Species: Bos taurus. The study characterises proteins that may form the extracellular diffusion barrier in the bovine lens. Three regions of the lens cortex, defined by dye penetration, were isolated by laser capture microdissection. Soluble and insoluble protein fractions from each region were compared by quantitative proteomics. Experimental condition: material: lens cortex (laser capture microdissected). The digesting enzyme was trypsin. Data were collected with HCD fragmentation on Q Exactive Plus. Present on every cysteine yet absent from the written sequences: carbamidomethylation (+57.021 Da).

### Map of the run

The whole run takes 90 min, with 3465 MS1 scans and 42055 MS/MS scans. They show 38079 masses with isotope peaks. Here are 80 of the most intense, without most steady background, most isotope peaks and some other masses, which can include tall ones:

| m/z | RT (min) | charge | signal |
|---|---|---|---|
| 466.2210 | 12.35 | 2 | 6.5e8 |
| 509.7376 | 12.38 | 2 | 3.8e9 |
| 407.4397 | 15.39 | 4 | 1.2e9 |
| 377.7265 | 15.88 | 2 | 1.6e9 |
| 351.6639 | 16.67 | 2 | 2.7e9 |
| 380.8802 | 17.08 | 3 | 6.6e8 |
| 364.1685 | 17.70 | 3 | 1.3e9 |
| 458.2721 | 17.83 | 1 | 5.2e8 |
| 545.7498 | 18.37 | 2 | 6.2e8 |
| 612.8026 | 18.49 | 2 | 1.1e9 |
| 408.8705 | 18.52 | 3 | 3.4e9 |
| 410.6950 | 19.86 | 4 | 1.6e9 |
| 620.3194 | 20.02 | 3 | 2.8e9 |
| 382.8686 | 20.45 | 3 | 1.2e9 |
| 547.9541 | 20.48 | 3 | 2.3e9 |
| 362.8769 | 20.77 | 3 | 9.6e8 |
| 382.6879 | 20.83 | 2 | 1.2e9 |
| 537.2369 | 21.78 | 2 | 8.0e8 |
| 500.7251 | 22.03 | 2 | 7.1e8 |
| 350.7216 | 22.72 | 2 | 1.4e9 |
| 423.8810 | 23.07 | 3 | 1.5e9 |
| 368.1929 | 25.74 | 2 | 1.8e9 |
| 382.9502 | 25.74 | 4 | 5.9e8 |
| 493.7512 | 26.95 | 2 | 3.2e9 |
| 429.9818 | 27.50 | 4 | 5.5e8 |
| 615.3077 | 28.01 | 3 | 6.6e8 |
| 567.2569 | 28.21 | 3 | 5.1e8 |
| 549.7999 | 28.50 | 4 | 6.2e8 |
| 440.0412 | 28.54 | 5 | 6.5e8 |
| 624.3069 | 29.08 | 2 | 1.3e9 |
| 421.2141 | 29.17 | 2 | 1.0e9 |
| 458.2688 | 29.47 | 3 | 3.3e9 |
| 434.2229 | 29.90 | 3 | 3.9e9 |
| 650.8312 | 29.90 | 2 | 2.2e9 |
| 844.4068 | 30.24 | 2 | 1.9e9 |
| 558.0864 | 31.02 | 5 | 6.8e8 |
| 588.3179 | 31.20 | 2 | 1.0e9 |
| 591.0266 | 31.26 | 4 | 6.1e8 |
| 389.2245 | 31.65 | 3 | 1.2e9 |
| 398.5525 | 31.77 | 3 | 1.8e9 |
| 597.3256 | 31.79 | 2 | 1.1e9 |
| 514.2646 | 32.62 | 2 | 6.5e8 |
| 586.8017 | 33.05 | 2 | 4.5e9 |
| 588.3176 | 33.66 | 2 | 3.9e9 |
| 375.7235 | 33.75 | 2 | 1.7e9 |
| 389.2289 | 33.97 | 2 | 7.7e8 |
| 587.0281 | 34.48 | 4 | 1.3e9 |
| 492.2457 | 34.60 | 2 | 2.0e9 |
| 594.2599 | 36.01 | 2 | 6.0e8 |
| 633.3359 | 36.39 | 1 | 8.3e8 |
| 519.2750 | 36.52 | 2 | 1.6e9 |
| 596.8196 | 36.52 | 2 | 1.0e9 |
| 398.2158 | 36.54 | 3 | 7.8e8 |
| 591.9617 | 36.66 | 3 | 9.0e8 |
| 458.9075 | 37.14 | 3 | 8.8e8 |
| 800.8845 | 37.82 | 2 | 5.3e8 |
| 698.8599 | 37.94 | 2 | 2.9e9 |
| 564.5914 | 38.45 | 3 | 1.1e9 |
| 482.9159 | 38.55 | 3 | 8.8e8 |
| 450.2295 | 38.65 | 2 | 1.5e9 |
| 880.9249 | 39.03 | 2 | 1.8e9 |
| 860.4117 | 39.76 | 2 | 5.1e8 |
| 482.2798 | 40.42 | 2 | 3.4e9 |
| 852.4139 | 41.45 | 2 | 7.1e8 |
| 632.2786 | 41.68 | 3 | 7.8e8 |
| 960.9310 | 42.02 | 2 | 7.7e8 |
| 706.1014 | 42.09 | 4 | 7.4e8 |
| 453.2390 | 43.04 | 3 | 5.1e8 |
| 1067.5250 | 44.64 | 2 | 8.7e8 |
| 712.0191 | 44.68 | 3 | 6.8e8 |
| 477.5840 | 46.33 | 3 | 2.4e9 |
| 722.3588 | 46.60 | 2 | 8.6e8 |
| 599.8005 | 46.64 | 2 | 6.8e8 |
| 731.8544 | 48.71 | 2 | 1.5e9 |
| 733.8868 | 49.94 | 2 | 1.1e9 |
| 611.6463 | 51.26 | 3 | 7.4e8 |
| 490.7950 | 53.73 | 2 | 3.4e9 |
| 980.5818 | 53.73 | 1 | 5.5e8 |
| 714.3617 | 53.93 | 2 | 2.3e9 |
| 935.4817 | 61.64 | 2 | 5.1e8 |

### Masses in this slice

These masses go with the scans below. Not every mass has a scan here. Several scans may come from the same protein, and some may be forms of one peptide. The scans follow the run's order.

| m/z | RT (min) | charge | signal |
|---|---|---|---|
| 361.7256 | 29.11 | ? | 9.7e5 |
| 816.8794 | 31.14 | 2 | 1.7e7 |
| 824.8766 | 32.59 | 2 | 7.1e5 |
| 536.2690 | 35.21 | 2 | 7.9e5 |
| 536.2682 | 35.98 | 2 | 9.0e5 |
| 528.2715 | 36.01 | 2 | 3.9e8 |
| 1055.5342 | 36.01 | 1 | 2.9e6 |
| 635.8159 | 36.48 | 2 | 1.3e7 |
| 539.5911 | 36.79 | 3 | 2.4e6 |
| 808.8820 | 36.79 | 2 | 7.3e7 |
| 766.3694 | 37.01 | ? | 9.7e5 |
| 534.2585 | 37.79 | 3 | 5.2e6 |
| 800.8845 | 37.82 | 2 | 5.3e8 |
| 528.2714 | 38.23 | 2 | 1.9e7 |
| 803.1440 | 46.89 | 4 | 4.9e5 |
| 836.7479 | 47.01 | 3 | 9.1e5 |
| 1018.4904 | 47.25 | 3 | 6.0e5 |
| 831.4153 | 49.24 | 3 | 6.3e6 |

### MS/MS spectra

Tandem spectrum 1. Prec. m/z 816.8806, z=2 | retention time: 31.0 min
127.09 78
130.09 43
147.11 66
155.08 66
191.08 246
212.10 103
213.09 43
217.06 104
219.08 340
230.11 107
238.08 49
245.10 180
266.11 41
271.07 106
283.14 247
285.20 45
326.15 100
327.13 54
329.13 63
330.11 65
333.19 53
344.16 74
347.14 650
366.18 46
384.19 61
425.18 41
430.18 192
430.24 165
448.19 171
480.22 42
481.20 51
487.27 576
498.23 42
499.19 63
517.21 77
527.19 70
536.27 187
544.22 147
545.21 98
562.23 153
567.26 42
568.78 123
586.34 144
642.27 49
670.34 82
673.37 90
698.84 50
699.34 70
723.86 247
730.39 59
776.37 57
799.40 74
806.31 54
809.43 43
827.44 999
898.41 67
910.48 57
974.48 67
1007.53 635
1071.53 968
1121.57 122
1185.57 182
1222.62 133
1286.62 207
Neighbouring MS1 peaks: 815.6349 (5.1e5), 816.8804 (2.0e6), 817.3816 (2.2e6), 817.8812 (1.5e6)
Sequence: M[Oxidation]AQTNPM[Oxidation]PGSVGPWK [0.99]
Source protein: Beta-crystallin A3 (CRYBA1, P11843)
Explained peaks:
  827.44 y8
  1071.53 y10
  347.14 b3
  1007.53 y10-CH4SO
  487.27 y4
  219.08 b2
  283.14 b3-CH4SO
  191.08 a2
  1286.62 y12
  430.18 b4-H2O
  536.27 y10 2+
  1185.57 y11
  245.10 internal PM[Oxidation]
  448.19 b4
  430.24 y3
  562.23 b5
  544.22 b5-H2O
  586.34 y5
  1222.62 y12-CH4SO
  1121.57 y11-CH4SO
  230.11 internal QT
  212.10 internal NP
  326.15 internal QTN-H2O
  545.21 b5-NH3
  673.37 y6
  344.16 internal QTN
  699.34 y13-H2O 2+ isotope
  974.48 y9
  147.11 y1
  155.08 b2-CH4SO
  330.11 b3-NH3
  329.13 b3-H2O
  384.19 b4-CH4SO
  730.39 y7
  910.48 y9-CH4SO
  806.31 b7
  333.19 y2
  698.84 y13-H2O 2+
  809.43 y8-H2O
  130.09 y1-NH3
  498.23 b5-CH4SO

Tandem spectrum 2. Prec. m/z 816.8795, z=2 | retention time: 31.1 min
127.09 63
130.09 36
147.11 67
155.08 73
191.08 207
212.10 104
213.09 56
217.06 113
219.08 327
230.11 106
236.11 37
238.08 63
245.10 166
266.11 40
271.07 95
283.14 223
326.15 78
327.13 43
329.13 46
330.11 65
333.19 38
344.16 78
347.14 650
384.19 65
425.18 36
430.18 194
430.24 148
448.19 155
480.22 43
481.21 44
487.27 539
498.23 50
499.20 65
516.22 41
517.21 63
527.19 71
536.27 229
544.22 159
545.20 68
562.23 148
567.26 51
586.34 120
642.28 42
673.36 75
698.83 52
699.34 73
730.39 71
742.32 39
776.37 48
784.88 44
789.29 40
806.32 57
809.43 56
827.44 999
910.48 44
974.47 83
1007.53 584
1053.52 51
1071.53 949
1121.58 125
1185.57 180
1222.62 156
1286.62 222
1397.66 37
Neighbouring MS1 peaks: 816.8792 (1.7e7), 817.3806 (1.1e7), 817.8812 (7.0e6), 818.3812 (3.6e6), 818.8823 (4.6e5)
The same precursor as scan 1 and at about the same time. Shared peaks include that scan's y6, y7, y8, y9, y10, y10 2+, y11 and y12.
Sequence: M[Oxidation]AQTNPM[Oxidation]PGSVGPWK [0.99]
Source protein: Beta-crystallin A3 (CRYBA1, P11843)
Explained peaks:
  827.44 y8
  1071.53 y10
  347.14 b3
  1007.53 y10-CH4SO
  487.27 y4
  219.08 b2
  536.27 y10 2+
  283.14 b3-CH4SO
  1286.62 y12
  191.08 a2
  430.18 b4-H2O
  1185.57 y11
  245.10 internal PM[Oxidation]
  544.22 b5-H2O
  1222.62 y12-CH4SO
  448.19 b4
  430.24 y3
  562.23 b5
  1121.58 y11-CH4SO
  586.34 y5
  230.11 internal QT
  212.10 internal NP
  974.47 y9
  326.15 internal QTN-H2O
  344.16 internal QTN
  673.36 y6
  155.08 b2-CH4SO
  730.39 y7
  545.20 b5-NH3
  147.11 y1
  384.19 b4-CH4SO
  330.11 b3-NH3
  806.32 b7
  809.43 y8-H2O
  698.83 y13-H2O 2+
  1053.52 y10-H2O
  498.23 b5-CH4SO
  329.13 b3-H2O
  784.88 p-CH4SO 2+
  910.48 y9-CH4SO
  789.29 b7-NH3
  742.32 b7-CH4SO
  333.19 y2
  1397.66 y13-NH3
  130.09 y1-NH3

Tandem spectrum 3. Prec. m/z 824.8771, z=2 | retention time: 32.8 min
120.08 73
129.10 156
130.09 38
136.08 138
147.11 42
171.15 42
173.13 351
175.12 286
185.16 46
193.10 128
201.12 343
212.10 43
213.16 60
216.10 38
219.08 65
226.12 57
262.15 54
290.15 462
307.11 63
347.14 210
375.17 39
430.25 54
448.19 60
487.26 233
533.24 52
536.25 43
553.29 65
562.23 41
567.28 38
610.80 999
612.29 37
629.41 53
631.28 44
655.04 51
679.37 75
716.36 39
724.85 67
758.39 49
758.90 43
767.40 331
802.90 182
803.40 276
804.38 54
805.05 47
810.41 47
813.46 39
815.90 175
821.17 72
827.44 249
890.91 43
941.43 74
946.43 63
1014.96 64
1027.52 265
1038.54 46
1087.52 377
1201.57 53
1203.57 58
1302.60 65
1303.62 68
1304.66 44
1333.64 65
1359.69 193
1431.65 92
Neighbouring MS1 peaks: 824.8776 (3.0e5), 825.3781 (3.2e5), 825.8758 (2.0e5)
Compared with scan 1, this peptide measures about 15.99 Da heavier. Recurring here: scan 1's b2, b3, b4, b5, y1, y3, y4 and y8. Shifted by that mass: scan 1's y10 to 1087.52, y11 to 1201.57, y12 to 1302.60.
Sequence: M[Oxidation]AQTNPM[Dioxidation]PGSVGPWK [0.90]
Source protein: Beta-crystallin A3 (CRYBA1, P11843)
Explained peaks:
  1087.52 y10
  827.44 y8
  487.26 y4
  347.14 b3
  129.10 y1-H2O
  1302.60 y12
  219.08 b2
  448.19 b4
  430.25 y3
  1201.57 y11
  810.41 y8-NH3
  147.11 y1
  562.23 b5
  130.09 y1-NH3

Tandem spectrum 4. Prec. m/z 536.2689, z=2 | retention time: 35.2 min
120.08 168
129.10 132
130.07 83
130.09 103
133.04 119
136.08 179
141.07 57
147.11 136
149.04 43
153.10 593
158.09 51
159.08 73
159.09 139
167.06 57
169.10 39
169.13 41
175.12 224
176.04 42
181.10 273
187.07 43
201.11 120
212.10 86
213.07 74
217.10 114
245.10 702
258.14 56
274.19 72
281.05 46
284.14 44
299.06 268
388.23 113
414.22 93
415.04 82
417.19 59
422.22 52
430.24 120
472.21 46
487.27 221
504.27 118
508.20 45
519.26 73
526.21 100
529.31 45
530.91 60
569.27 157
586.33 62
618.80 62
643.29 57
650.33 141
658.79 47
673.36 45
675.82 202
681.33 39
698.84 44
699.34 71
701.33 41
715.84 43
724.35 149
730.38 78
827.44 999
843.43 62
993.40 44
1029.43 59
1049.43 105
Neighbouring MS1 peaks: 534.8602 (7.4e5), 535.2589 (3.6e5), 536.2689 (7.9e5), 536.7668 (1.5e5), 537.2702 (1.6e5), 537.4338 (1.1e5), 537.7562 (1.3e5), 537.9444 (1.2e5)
Compared with scan 2, the neutral mass is about 561.22 Da lighter. Shared peaks include that scan's y1, y3, y4, y5, y6, y7 and y8. Shifted by that mass: scan 2's b7 to 245.10 (b2 here).
Sequence: PM[Oxidation]PGSVGPWK [0.90]; alternatively P[Oxidation]MPGSVGPWK [0.05]
Source protein: Beta-crystallin A3 (CRYBA1, P11843)
Explained peaks for the leading candidate:
  827.44 y8
  245.10 b2
  181.10 b2-CH4SO
  487.27 y4
  159.09 immonium W
  147.11 y1
  129.10 y1-H2O
  430.24 y3
  504.27 p-CH4SO 2+
  217.10 a2
  130.09 y1-NH3
  414.22 y8 2+
  730.38 y7
  586.33 y5
  673.36 y6

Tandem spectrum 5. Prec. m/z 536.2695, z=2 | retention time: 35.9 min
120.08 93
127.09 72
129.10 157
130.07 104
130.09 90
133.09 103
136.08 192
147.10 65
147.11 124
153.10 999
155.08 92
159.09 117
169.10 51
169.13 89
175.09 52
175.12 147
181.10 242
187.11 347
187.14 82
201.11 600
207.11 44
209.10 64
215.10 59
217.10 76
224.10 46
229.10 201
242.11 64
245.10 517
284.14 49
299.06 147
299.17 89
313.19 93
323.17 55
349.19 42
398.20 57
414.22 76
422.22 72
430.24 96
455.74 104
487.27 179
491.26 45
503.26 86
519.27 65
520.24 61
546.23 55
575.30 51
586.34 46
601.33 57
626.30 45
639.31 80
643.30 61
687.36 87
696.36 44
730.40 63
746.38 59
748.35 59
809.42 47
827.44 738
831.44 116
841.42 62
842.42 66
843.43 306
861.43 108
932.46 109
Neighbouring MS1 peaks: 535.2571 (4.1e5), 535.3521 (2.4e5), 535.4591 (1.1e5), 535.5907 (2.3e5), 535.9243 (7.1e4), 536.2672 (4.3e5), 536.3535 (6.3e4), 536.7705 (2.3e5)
Same precursor as scan 4. Recurring here: scan 4's b2, y1, y3, y4, y7, y8 and y8 2+.
Sequence: PM[Oxidation]PGSVGPWK [0.90]; alternatively P[Oxidation]MPGSVGPWK [0.05]
Source protein: Beta-crystallin A3 (CRYBA1, P11843)
Explained peaks for the leading candidate:
  827.44 y8
  245.10 b2
  181.10 b2-CH4SO
  487.27 y4
  129.10 y1-H2O
  147.11 y1
  159.09 immonium W
  861.43 b9-CH4SO
  430.24 y3
  130.09 y1-NH3
  217.10 a2
  414.22 y8 2+
  242.11 internal PGS
  730.40 y7
  398.20 internal PGSVG
  809.42 y8-H2O
  224.10 internal PGS-H2O

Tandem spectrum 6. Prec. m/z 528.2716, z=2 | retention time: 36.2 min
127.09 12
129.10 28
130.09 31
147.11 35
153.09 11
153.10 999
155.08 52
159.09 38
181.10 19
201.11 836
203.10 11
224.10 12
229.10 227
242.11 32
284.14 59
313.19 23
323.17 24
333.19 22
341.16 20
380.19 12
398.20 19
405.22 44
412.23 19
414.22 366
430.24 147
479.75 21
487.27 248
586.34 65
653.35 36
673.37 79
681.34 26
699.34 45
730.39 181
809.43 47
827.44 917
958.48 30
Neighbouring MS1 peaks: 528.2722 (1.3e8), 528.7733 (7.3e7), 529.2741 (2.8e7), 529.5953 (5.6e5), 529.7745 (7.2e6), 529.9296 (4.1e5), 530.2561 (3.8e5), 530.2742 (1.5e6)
Compared with scan 4, the neutral mass is about 15.99 Da lighter. Recurring here: that scan's y1, y3, y4, y5, y6, y7, y8 and y8 2+. Moved by the same mass: that scan's b2 to 229.10.
Sequence: PMPGSVGPWK [0.99]
Source protein: Beta-crystallin A3 (CRYBA1, P11843)
Explained peaks:
  827.44 y8
  201.11 a2
  414.22 y8 2+
  487.27 y4
  229.10 b2
  730.39 y7
  430.24 y3
  673.37 y6
  586.34 y5
  284.14 internal PW
  155.08 internal PG
  809.43 y8-H2O
  405.22 y8-H2O 2+
  159.09 immonium W
  147.11 y1
  242.11 internal PGS
  130.09 y1-NH3
  958.48 y9
  129.10 y1-H2O
  333.19 y2
  479.75 y9 2+
  398.20 internal PGSVG
  412.23 y3-H2O
  224.10 internal PGS-H2O
  127.09 internal PG-CO

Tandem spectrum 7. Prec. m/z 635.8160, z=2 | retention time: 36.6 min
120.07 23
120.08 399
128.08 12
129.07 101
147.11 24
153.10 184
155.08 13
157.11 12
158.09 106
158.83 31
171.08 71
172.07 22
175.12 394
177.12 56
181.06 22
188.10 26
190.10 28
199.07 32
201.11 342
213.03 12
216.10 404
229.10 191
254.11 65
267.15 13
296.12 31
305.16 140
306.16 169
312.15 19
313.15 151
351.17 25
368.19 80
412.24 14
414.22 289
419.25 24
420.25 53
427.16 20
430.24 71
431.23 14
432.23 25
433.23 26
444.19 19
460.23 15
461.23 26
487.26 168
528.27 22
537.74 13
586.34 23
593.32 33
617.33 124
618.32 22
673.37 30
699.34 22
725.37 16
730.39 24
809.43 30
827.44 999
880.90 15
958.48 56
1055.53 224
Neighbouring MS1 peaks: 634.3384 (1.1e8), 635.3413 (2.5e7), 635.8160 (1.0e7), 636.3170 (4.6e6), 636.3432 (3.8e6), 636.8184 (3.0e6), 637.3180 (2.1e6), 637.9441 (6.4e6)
Relative to scan 6, the neutral mass is about 215.09 Da heavier. Recurring here: scan 6's y3, y4, y5, y6, y7, y8, y8 2+ and y9. Shifted by that mass: that scan's b2 to 444.19 (b4 here).
Sequence: TNPMPGSVGPWK [0.99]
Source protein: Beta-crystallin A3 (CRYBA1, P11843)
Explained peaks:
  827.44 y8
  216.10 b2
  201.11 internal PM-CO
  414.22 y8 2+
  1055.53 y10
  229.10 internal PM
  487.26 y4
  313.15 b3
  430.24 y3
  958.48 y9
  199.07 b2-NH3
  296.12 b3-NH3
  809.43 y8-H2O
  673.37 y6
  188.10 a2
  147.11 y1
  730.39 y7
  586.34 y5
  528.27 y10 2+
  427.16 b4-NH3
  444.19 b4
  155.08 internal PG

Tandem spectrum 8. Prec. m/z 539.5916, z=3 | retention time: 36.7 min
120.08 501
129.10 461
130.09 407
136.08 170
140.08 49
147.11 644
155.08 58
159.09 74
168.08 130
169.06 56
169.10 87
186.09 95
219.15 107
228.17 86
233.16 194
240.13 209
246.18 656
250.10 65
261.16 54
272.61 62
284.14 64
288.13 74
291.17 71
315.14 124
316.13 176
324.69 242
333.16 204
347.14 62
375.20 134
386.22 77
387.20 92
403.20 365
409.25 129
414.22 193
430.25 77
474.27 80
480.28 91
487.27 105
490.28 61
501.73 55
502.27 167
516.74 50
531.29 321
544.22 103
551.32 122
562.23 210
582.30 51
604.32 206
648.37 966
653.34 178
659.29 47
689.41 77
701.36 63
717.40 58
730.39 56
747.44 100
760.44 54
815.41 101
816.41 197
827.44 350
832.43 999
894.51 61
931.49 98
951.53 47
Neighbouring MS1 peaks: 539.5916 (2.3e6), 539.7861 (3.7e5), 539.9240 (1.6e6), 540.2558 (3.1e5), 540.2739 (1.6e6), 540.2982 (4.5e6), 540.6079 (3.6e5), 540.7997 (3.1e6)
Relative to scan 2, the neutral mass is about 15.99 Da lighter. The peaks in common include scan 2's b3, b5, y1, y3, y4, y7 and y8.
Sequence: M[Oxidation]AQTNPMPGSVGPWK [0.99]
Source protein: Beta-crystallin A3 (CRYBA1, P11843)
Explained peaks:
  147.11 y1
  129.10 y1-H2O
  130.09 y1-NH3
  827.44 y8
  562.23 b5
  487.27 y4
  544.22 b5-H2O
  430.25 y3
  159.09 immonium W
  347.14 b3
  155.08 b2-CH4SO
  730.39 y7
  659.29 b6
Probable second peptide in the scan: QGFVPAAYVK, charge 2, m/z 540.30; its peaks: b2 186.09, y2 246.18, b3 333.16, y3 409.25, y4 480.28, y5 551.32, y6 648.37, y7 747.44, y8 894.51, y9 951.53

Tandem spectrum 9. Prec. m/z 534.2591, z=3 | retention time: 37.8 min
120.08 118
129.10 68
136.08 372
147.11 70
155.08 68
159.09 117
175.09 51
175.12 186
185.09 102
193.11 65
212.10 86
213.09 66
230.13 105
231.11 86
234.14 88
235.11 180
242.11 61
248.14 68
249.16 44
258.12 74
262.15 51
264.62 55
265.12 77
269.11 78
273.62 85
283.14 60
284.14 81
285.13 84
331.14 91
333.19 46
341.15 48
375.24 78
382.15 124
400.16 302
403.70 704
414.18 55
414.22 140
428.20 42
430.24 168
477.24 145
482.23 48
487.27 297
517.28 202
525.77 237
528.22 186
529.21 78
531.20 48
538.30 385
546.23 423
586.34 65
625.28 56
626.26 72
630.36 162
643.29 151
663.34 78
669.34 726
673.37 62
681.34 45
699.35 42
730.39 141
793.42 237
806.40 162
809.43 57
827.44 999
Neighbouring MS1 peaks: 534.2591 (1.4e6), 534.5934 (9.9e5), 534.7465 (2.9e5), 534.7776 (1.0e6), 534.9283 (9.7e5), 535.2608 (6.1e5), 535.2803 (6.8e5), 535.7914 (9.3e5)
Compared with scan 8, this peptide measures about 16.00 Da lighter. The peaks in common include that scan's y1, y3, y4, y7 and y8. Shifted by that mass: that scan's b3 to 331.14, b5 to 546.23, b6 to 643.29.
Sequence: MAQTNPMPGSVGPWK [0.99]
Source protein: Beta-crystallin A3 (CRYBA1, P11843)
Explained peaks:
  827.44 y8
  546.23 b5
  487.27 y4
  528.22 b5-H2O
  430.24 y3
  643.29 b6
  730.39 y7
  414.22 y8 2+
  159.09 immonium W
  331.14 b3
  529.21 b5-NH3
  626.26 b6-NH3
  147.11 y1
  129.10 y1-H2O
  586.34 y5
  673.37 y6
  809.43 y8-H2O
  625.28 b6-H2O
  414.18 b4-H2O
  175.09 a2
  333.19 y2

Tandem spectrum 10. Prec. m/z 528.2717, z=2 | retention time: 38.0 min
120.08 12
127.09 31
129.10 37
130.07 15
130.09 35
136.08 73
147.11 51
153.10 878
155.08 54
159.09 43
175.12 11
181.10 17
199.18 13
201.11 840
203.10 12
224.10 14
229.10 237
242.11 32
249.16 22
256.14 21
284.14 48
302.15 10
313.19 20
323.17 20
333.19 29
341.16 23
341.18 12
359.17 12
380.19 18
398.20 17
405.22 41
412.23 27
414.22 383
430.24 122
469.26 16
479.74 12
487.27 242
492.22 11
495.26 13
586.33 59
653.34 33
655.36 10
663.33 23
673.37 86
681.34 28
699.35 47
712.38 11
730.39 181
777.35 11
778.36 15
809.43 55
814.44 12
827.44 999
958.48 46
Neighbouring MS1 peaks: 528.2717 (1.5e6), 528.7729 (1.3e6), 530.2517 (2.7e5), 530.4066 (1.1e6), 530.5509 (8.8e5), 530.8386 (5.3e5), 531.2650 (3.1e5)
Same precursor as scan 6, but 2 min later. Recurring here: scan 6's y4, y5, y6, y7, y8, y8 2+, y9 and y9 2+.
Sequence: PMPGSVGPWK [0.99]
Source protein: Beta-crystallin A3 (CRYBA1, P11843)
Explained peaks:
  827.44 y8
  201.11 a2
  414.22 y8 2+
  487.27 y4
  229.10 b2
  730.39 y7
  430.24 y3
  673.37 y6
  586.33 y5
  809.43 y8-H2O
  155.08 internal PG
  147.11 y1
  284.14 internal PW
  958.48 y9
  159.09 immonium W
  405.22 y8-H2O 2+
  129.10 y1-H2O
  130.09 y1-NH3
  242.11 internal PGS
  127.09 internal PG-CO
  333.19 y2
  412.23 y3-H2O
  341.16 internal GPW
  256.14 internal PW-CO
  398.20 internal PGSVG
  469.26 y4-H2O
  224.10 internal PGS-H2O
  495.26 internal PGSVGP
  479.74 y9 2+
  712.38 y7-H2O
  655.36 y6-H2O

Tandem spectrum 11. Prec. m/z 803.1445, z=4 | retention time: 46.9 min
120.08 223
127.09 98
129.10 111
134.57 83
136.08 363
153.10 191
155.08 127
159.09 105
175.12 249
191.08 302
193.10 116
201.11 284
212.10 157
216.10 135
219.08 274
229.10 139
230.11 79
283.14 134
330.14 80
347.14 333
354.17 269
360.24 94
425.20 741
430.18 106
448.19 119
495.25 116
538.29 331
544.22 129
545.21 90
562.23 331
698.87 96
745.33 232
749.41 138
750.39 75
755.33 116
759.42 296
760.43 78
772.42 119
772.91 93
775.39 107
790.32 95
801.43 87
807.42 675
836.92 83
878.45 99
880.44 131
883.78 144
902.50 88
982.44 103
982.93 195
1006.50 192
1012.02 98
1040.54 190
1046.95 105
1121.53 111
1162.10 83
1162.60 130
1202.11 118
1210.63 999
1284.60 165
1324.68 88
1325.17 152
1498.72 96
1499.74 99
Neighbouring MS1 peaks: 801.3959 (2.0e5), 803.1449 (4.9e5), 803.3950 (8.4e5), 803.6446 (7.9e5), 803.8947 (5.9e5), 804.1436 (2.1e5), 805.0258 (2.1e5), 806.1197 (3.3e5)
Compared with scan 1, the neutral mass is about 1576.80 Da heavier. Recurring here: that scan's b2, b3, b4 and b5. Shifted by that mass, divided by the ion's charge: that scan's y10 2+ to 1324.68 (y23 2+ here).
Sequence: M[Oxidation]AQTNPMPGSVGPWKITIYDQENFQGKR [0.99]
Source protein: Beta-crystallin A3 (CRYBA1, P11843)
Explained peaks:
  1210.63 y21 2+
  807.42 y21 3+
  136.08 immonium Y
  347.14 b3
  562.23 b5
  191.08 a2
  201.11 internal PM-CO
  219.08 b2
  175.12 y1
  120.08 immonium F
  1006.50 y8
  1040.54 y17 2+
  1284.60 y10
  212.10 internal NP
  229.10 internal PM
  749.41 y6
  216.10 internal TN
  283.14 b3-CH4SO
  1162.60 y20 2+ isotope
  544.22 b5-H2O
  155.08 b2-CH4SO
  448.19 b4
  1202.11 y21-NH3 2+
  495.25 y8-NH3 2+
  1121.53 y9
  430.18 b4-H2O
  159.09 immonium W
  878.45 y7
  1012.02 y16 2+
  1498.72 y12
  790.32 b7
  360.24 y3
  1324.68 y23 2+
  1162.10 y20 2+
  230.11 internal QT

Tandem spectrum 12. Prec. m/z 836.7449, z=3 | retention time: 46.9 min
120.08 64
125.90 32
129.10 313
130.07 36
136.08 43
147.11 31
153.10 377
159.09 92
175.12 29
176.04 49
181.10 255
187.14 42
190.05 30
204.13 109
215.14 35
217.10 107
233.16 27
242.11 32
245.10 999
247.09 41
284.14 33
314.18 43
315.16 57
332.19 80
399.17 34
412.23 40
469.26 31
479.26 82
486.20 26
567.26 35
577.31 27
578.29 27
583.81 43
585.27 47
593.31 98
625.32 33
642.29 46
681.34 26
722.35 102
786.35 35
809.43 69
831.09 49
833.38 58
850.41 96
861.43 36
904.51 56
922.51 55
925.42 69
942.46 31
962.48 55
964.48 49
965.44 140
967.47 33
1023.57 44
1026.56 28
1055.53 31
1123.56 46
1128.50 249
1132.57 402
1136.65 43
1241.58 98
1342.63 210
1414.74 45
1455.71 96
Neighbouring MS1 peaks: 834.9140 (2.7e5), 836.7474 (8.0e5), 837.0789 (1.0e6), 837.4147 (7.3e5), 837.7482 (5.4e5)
Compared with scan 5, this peptide measures about 1436.69 Da heavier. Recurring here: that scan's b2 and y1. Shifted by that mass, divided by the ion's charge: scan 5's y8 2+ to 1132.57 (y20 2+ here).
Sequence: PM[Oxidation]PGSVGPWKITIYDQENFQGK [0.95]; alternatively P[Oxidation]MPGSVGPWKITIYDQENFQGK [0.05]
Source protein: Beta-crystallin A3 (CRYBA1, P11843)
Explained peaks for the leading candidate:
  245.10 b2
  1132.57 y20 2+
  129.10 y1-H2O
  181.10 b2-CH4SO
  1128.50 y9
  1342.63 y11
  965.44 y8
  204.13 y2
  217.10 a2
  722.35 y6
  593.31 y5
  1241.58 y10
  1455.71 y12
  850.41 y7
  159.09 immonium W
  479.26 y4
  332.19 y3
  925.42 b9
  120.08 immonium F
  833.38 y7-NH3
  315.16 y3-NH3
  962.48 y16 2+
  585.27 b6
  642.29 b7
  1123.56 y20-H2O 2+
  314.18 y3-H2O
  136.08 immonium Y
  583.81 b11 2+
  187.14 internal IT-CO
  412.23 internal PWK
  861.43 b9-CH4SO
  215.14 internal IT
  567.26 b6-H2O
  399.17 b4
  284.14 internal PW
  625.32 b12-H2O 2+
  242.11 internal PGS
  1055.53 y18 2+
  147.11 y1
  469.26 internal GPWK
  578.29 b7-CH4SO
  486.20 b5

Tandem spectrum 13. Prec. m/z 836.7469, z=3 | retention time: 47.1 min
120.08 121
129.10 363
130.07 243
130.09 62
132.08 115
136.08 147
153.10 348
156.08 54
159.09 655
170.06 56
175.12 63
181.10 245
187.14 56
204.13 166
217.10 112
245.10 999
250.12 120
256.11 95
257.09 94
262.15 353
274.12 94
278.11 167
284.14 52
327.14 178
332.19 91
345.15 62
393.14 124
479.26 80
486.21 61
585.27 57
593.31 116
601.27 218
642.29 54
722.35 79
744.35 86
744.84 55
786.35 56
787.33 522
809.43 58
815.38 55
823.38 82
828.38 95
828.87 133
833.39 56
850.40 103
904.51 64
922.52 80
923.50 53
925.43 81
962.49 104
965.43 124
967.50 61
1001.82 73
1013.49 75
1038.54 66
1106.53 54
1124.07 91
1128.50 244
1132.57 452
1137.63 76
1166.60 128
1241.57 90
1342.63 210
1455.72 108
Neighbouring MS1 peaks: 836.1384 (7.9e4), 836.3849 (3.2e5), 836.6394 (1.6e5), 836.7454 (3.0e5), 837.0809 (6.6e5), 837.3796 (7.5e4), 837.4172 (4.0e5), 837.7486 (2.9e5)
Same precursor as scan 12 and at about the same time. Shared peaks include scan 12's y7, y8, y9, y10, y11, y12, y16 2+ and y20 2+.
Sequence: PM[Oxidation]PGSVGPWKITIYDQENFQGK [0.95]; alternatively P[Oxidation]MPGSVGPWKITIYDQENFQGK [0.05]
Source protein: Beta-crystallin A3 (CRYBA1, P11843)
Explained peaks for the leading candidate:
  245.10 b2
  159.09 immonium W
  1132.57 y20 2+
  129.10 y1-H2O
  181.10 b2-CH4SO
  1128.50 y9
  1342.63 y11
  204.13 y2
  136.08 immonium Y
  1166.60 b11
  965.43 y8
  120.08 immonium F
  593.31 y5
  217.10 a2
  1455.72 y12
  962.49 y16 2+
  850.40 y7
  1124.07 y20-NH3 2+
  332.19 y3
  1241.57 y10
  925.43 b9
  479.26 y4
  722.35 y6
  130.09 y1-NH3
  585.27 b6
  642.29 b7
  284.14 internal PW

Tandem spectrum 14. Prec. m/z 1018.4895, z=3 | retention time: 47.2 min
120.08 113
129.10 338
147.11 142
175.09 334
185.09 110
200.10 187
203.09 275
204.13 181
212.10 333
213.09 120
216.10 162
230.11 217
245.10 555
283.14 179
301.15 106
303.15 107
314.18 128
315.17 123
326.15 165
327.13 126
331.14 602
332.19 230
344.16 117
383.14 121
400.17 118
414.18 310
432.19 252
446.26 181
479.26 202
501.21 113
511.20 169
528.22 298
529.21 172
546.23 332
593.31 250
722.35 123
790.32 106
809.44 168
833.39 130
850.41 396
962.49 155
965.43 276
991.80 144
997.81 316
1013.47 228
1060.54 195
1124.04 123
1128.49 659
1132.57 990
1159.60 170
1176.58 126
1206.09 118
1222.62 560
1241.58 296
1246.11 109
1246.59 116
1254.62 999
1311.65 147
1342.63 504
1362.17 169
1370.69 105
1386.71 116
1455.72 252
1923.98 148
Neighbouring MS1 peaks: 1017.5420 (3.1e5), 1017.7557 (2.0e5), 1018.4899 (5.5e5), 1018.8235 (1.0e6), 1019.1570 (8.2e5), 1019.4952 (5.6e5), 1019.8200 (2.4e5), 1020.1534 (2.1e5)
Compared with scan 11, the neutral mass is about 156.10 Da lighter. The peaks in common include scan 11's b7. Moved by the same mass: that scan's y3 to 204.13 (y2 here), y6 to 593.31 (y5 here), y7 to 722.35 (y6 here), y8 to 850.41 (y7 here), y9 to 965.43 (y8 here).
Sequence: MAQTNPM[Oxidation]PGSVGPWKITIYDQENFQGK [0.99]
Source protein: Beta-crystallin A3 (CRYBA1, P11843)
Explained peaks:
  1254.62 y22 2+
  1132.57 y20 2+
  1128.49 y9
  331.14 b3
  1222.62 y22-CH4SO 2+
  245.10 internal PM[Oxidation]
  1342.63 y11
  850.41 y7
  129.10 y1-H2O
  175.09 a2
  212.10 internal NP
  546.23 b5
  414.18 b4-H2O
  528.22 b5-H2O
  1241.58 y10
  965.43 y8
  203.09 b2
  1455.72 y12
  432.19 b4
  593.31 y5
  332.19 y3
  230.11 internal QT
  479.26 y4
  200.10 internal AQ
  204.13 y2
  283.14 internal AQT-H2O
  529.21 b5-NH3
  1362.17 y24 2+
  326.15 internal QTN-H2O
  216.10 internal TN
  962.49 y16 2+
  1923.98 y16
  1311.65 y23 2+
  147.11 y1
  833.39 y7-NH3
  314.18 y3-H2O
  722.35 y6
  315.17 y3-NH3
  1206.09 y21 2+
  344.16 internal QTN
  120.08 immonium F
  1246.11 y22-NH3 2+
  303.15 a3
  301.15 internal AQT
  790.32 b7

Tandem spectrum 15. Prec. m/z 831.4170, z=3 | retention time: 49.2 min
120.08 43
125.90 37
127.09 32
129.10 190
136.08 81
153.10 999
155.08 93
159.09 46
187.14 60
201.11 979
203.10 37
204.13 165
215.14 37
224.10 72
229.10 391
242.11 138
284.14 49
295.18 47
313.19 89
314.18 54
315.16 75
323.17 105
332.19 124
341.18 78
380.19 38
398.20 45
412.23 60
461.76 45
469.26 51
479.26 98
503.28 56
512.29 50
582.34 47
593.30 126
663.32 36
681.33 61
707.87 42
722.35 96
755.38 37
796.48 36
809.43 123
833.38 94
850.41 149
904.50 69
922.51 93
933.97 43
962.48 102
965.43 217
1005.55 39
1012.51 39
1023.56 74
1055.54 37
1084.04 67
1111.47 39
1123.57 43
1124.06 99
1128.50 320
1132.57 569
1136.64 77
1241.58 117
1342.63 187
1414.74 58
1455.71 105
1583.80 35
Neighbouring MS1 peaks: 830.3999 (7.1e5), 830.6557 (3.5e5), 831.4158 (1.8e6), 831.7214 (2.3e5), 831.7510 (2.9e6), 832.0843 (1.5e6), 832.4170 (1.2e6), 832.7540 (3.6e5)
Relative to scan 12, this peptide measures about 15.98 Da lighter. Shared peaks include that scan's y8, y9, y10, y11, y12, y16 2+, y18 2+ and y20 2+.
Sequence: PMPGSVGPWKITIYDQENFQGK [0.98]
Source protein: Beta-crystallin A3 (CRYBA1, P11843)
Explained peaks:
  201.11 a2
  1132.57 y20 2+
  229.10 b2
  1128.50 y9
  965.43 y8
  129.10 y1-H2O
  1342.63 y11
  204.13 y2
  850.41 y7
  242.11 internal PGS
  593.30 y5
  332.19 y3
  1241.58 y10
  1455.71 y12
  962.48 y16 2+
  1124.06 y20-NH3 2+
  479.26 y4
  722.35 y6
  833.38 y7-NH3
  155.08 internal PG
  136.08 immonium Y
  341.18 internal PGSV
  315.16 y3-NH3
  224.10 internal PGS-H2O
  1084.04 y19 2+
  187.14 internal IT-CO
  412.23 internal PWK
  314.18 y3-H2O
  469.26 internal GPWK
  284.14 internal PW
  159.09 immonium W
  398.20 internal PGSVG
  1123.57 y20-H2O 2+
  933.97 y15 2+
  120.08 immonium F
  1111.47 y9-NH3
  755.38 y20 3+
  1055.54 y18 2+
  215.14 internal IT
  1583.80 y13
  127.09 internal PG-CO

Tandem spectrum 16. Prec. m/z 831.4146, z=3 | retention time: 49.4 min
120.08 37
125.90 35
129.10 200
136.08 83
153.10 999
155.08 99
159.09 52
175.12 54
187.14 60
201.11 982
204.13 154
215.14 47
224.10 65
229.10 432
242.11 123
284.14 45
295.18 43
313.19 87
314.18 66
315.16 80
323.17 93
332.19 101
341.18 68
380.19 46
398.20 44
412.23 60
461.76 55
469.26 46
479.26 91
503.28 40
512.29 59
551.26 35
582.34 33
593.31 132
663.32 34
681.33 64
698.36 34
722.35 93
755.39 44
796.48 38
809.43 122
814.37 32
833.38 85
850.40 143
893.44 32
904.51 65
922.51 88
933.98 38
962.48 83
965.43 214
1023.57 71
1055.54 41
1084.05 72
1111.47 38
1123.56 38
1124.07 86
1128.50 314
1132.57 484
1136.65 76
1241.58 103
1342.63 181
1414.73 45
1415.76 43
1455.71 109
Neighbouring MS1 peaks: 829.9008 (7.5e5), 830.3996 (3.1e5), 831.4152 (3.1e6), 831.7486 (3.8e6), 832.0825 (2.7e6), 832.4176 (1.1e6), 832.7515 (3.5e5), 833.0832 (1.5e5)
The same precursor as scan 15 and at about the same time. Recurring here: scan 15's y11, y12, y15 2+, y16 2+, y18 2+, y19 2+, y20 2+ and y20 3+.
Sequence: PMPGSVGPWKITIYDQENFQGK [0.98]
Source protein: Beta-crystallin A3 (CRYBA1, P11843)
Explained peaks:
  201.11 a2
  1132.57 y20 2+
  229.10 b2
  1128.50 y9
  965.43 y8
  129.10 y1-H2O
  1342.63 y11
  204.13 y2
  850.40 y7
  593.31 y5
  242.11 internal PGS
  1455.71 y12
  1241.58 y10
  332.19 y3
  155.08 internal PG
  722.35 y6
  479.26 y4
  1124.07 y20-NH3 2+
  833.38 y7-NH3
  962.48 y16 2+
  136.08 immonium Y
  315.16 y3-NH3
  1084.05 y19 2+
  341.18 internal PGSV
  314.18 y3-H2O
  224.10 internal PGS-H2O
  187.14 internal IT-CO
  412.23 internal PWK
  159.09 immonium W
  215.14 internal IT
  469.26 internal GPWK
  284.14 internal PW
  755.39 y20 3+
  398.20 internal PGSVG
  1055.54 y18 2+
  1123.56 y20-H2O 2+
  933.98 y15 2+
  1111.47 y9-NH3
  120.08 immonium F
  551.26 b6-H2O

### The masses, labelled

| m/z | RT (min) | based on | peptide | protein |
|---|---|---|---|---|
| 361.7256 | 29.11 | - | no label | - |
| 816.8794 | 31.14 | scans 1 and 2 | M[Oxidation]AQTNPM[Oxidation]PGSVGPWK | CRYBA1 |
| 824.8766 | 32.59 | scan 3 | M[Oxidation]AQTNPM[Dioxidation]PGSVGPWK | CRYBA1 |
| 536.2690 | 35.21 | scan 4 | PM[Oxidation]PGSVGPWK (site uncertain) | CRYBA1 |
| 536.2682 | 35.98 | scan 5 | PM[Oxidation]PGSVGPWK (site uncertain) | CRYBA1 |
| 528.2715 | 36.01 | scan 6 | PMPGSVGPWK | CRYBA1 |
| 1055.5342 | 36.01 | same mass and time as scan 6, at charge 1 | PMPGSVGPWK | CRYBA1 |
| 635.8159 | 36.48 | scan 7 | TNPMPGSVGPWK | CRYBA1 |
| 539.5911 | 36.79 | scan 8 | M[Oxidation]AQTNPMPGSVGPWK | CRYBA1 |
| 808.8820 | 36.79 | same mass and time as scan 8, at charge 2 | M[Oxidation]AQTNPMPGSVGPWK | CRYBA1 |
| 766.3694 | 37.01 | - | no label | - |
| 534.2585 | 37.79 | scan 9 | MAQTNPMPGSVGPWK | CRYBA1 |
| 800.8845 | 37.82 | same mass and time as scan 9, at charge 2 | MAQTNPMPGSVGPWK | CRYBA1 |
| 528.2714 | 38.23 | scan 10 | PMPGSVGPWK | CRYBA1 |
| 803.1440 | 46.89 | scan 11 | M[Oxidation]AQTNPMPGSVGPWKITIYDQENFQGKR | CRYBA1 |
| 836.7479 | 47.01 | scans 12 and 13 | PM[Oxidation]PGSVGPWKITIYDQENFQGK (site uncertain) | CRYBA1 |
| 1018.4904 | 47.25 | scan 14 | MAQTNPM[Oxidation]PGSVGPWKITIYDQENFQGK | CRYBA1 |
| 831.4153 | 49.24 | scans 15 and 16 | PMPGSVGPWKITIYDQENFQGK | CRYBA1 |

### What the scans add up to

- Scans 1, 2, 3, 4, 5, 6, 7, 8, 9, 10, 11, 12, 13, 14, 15 and 16: 6 peptides of Beta-crystallin A3 (CRYBA1, P11843). These scans cover residues 18-45 of its 215 residues.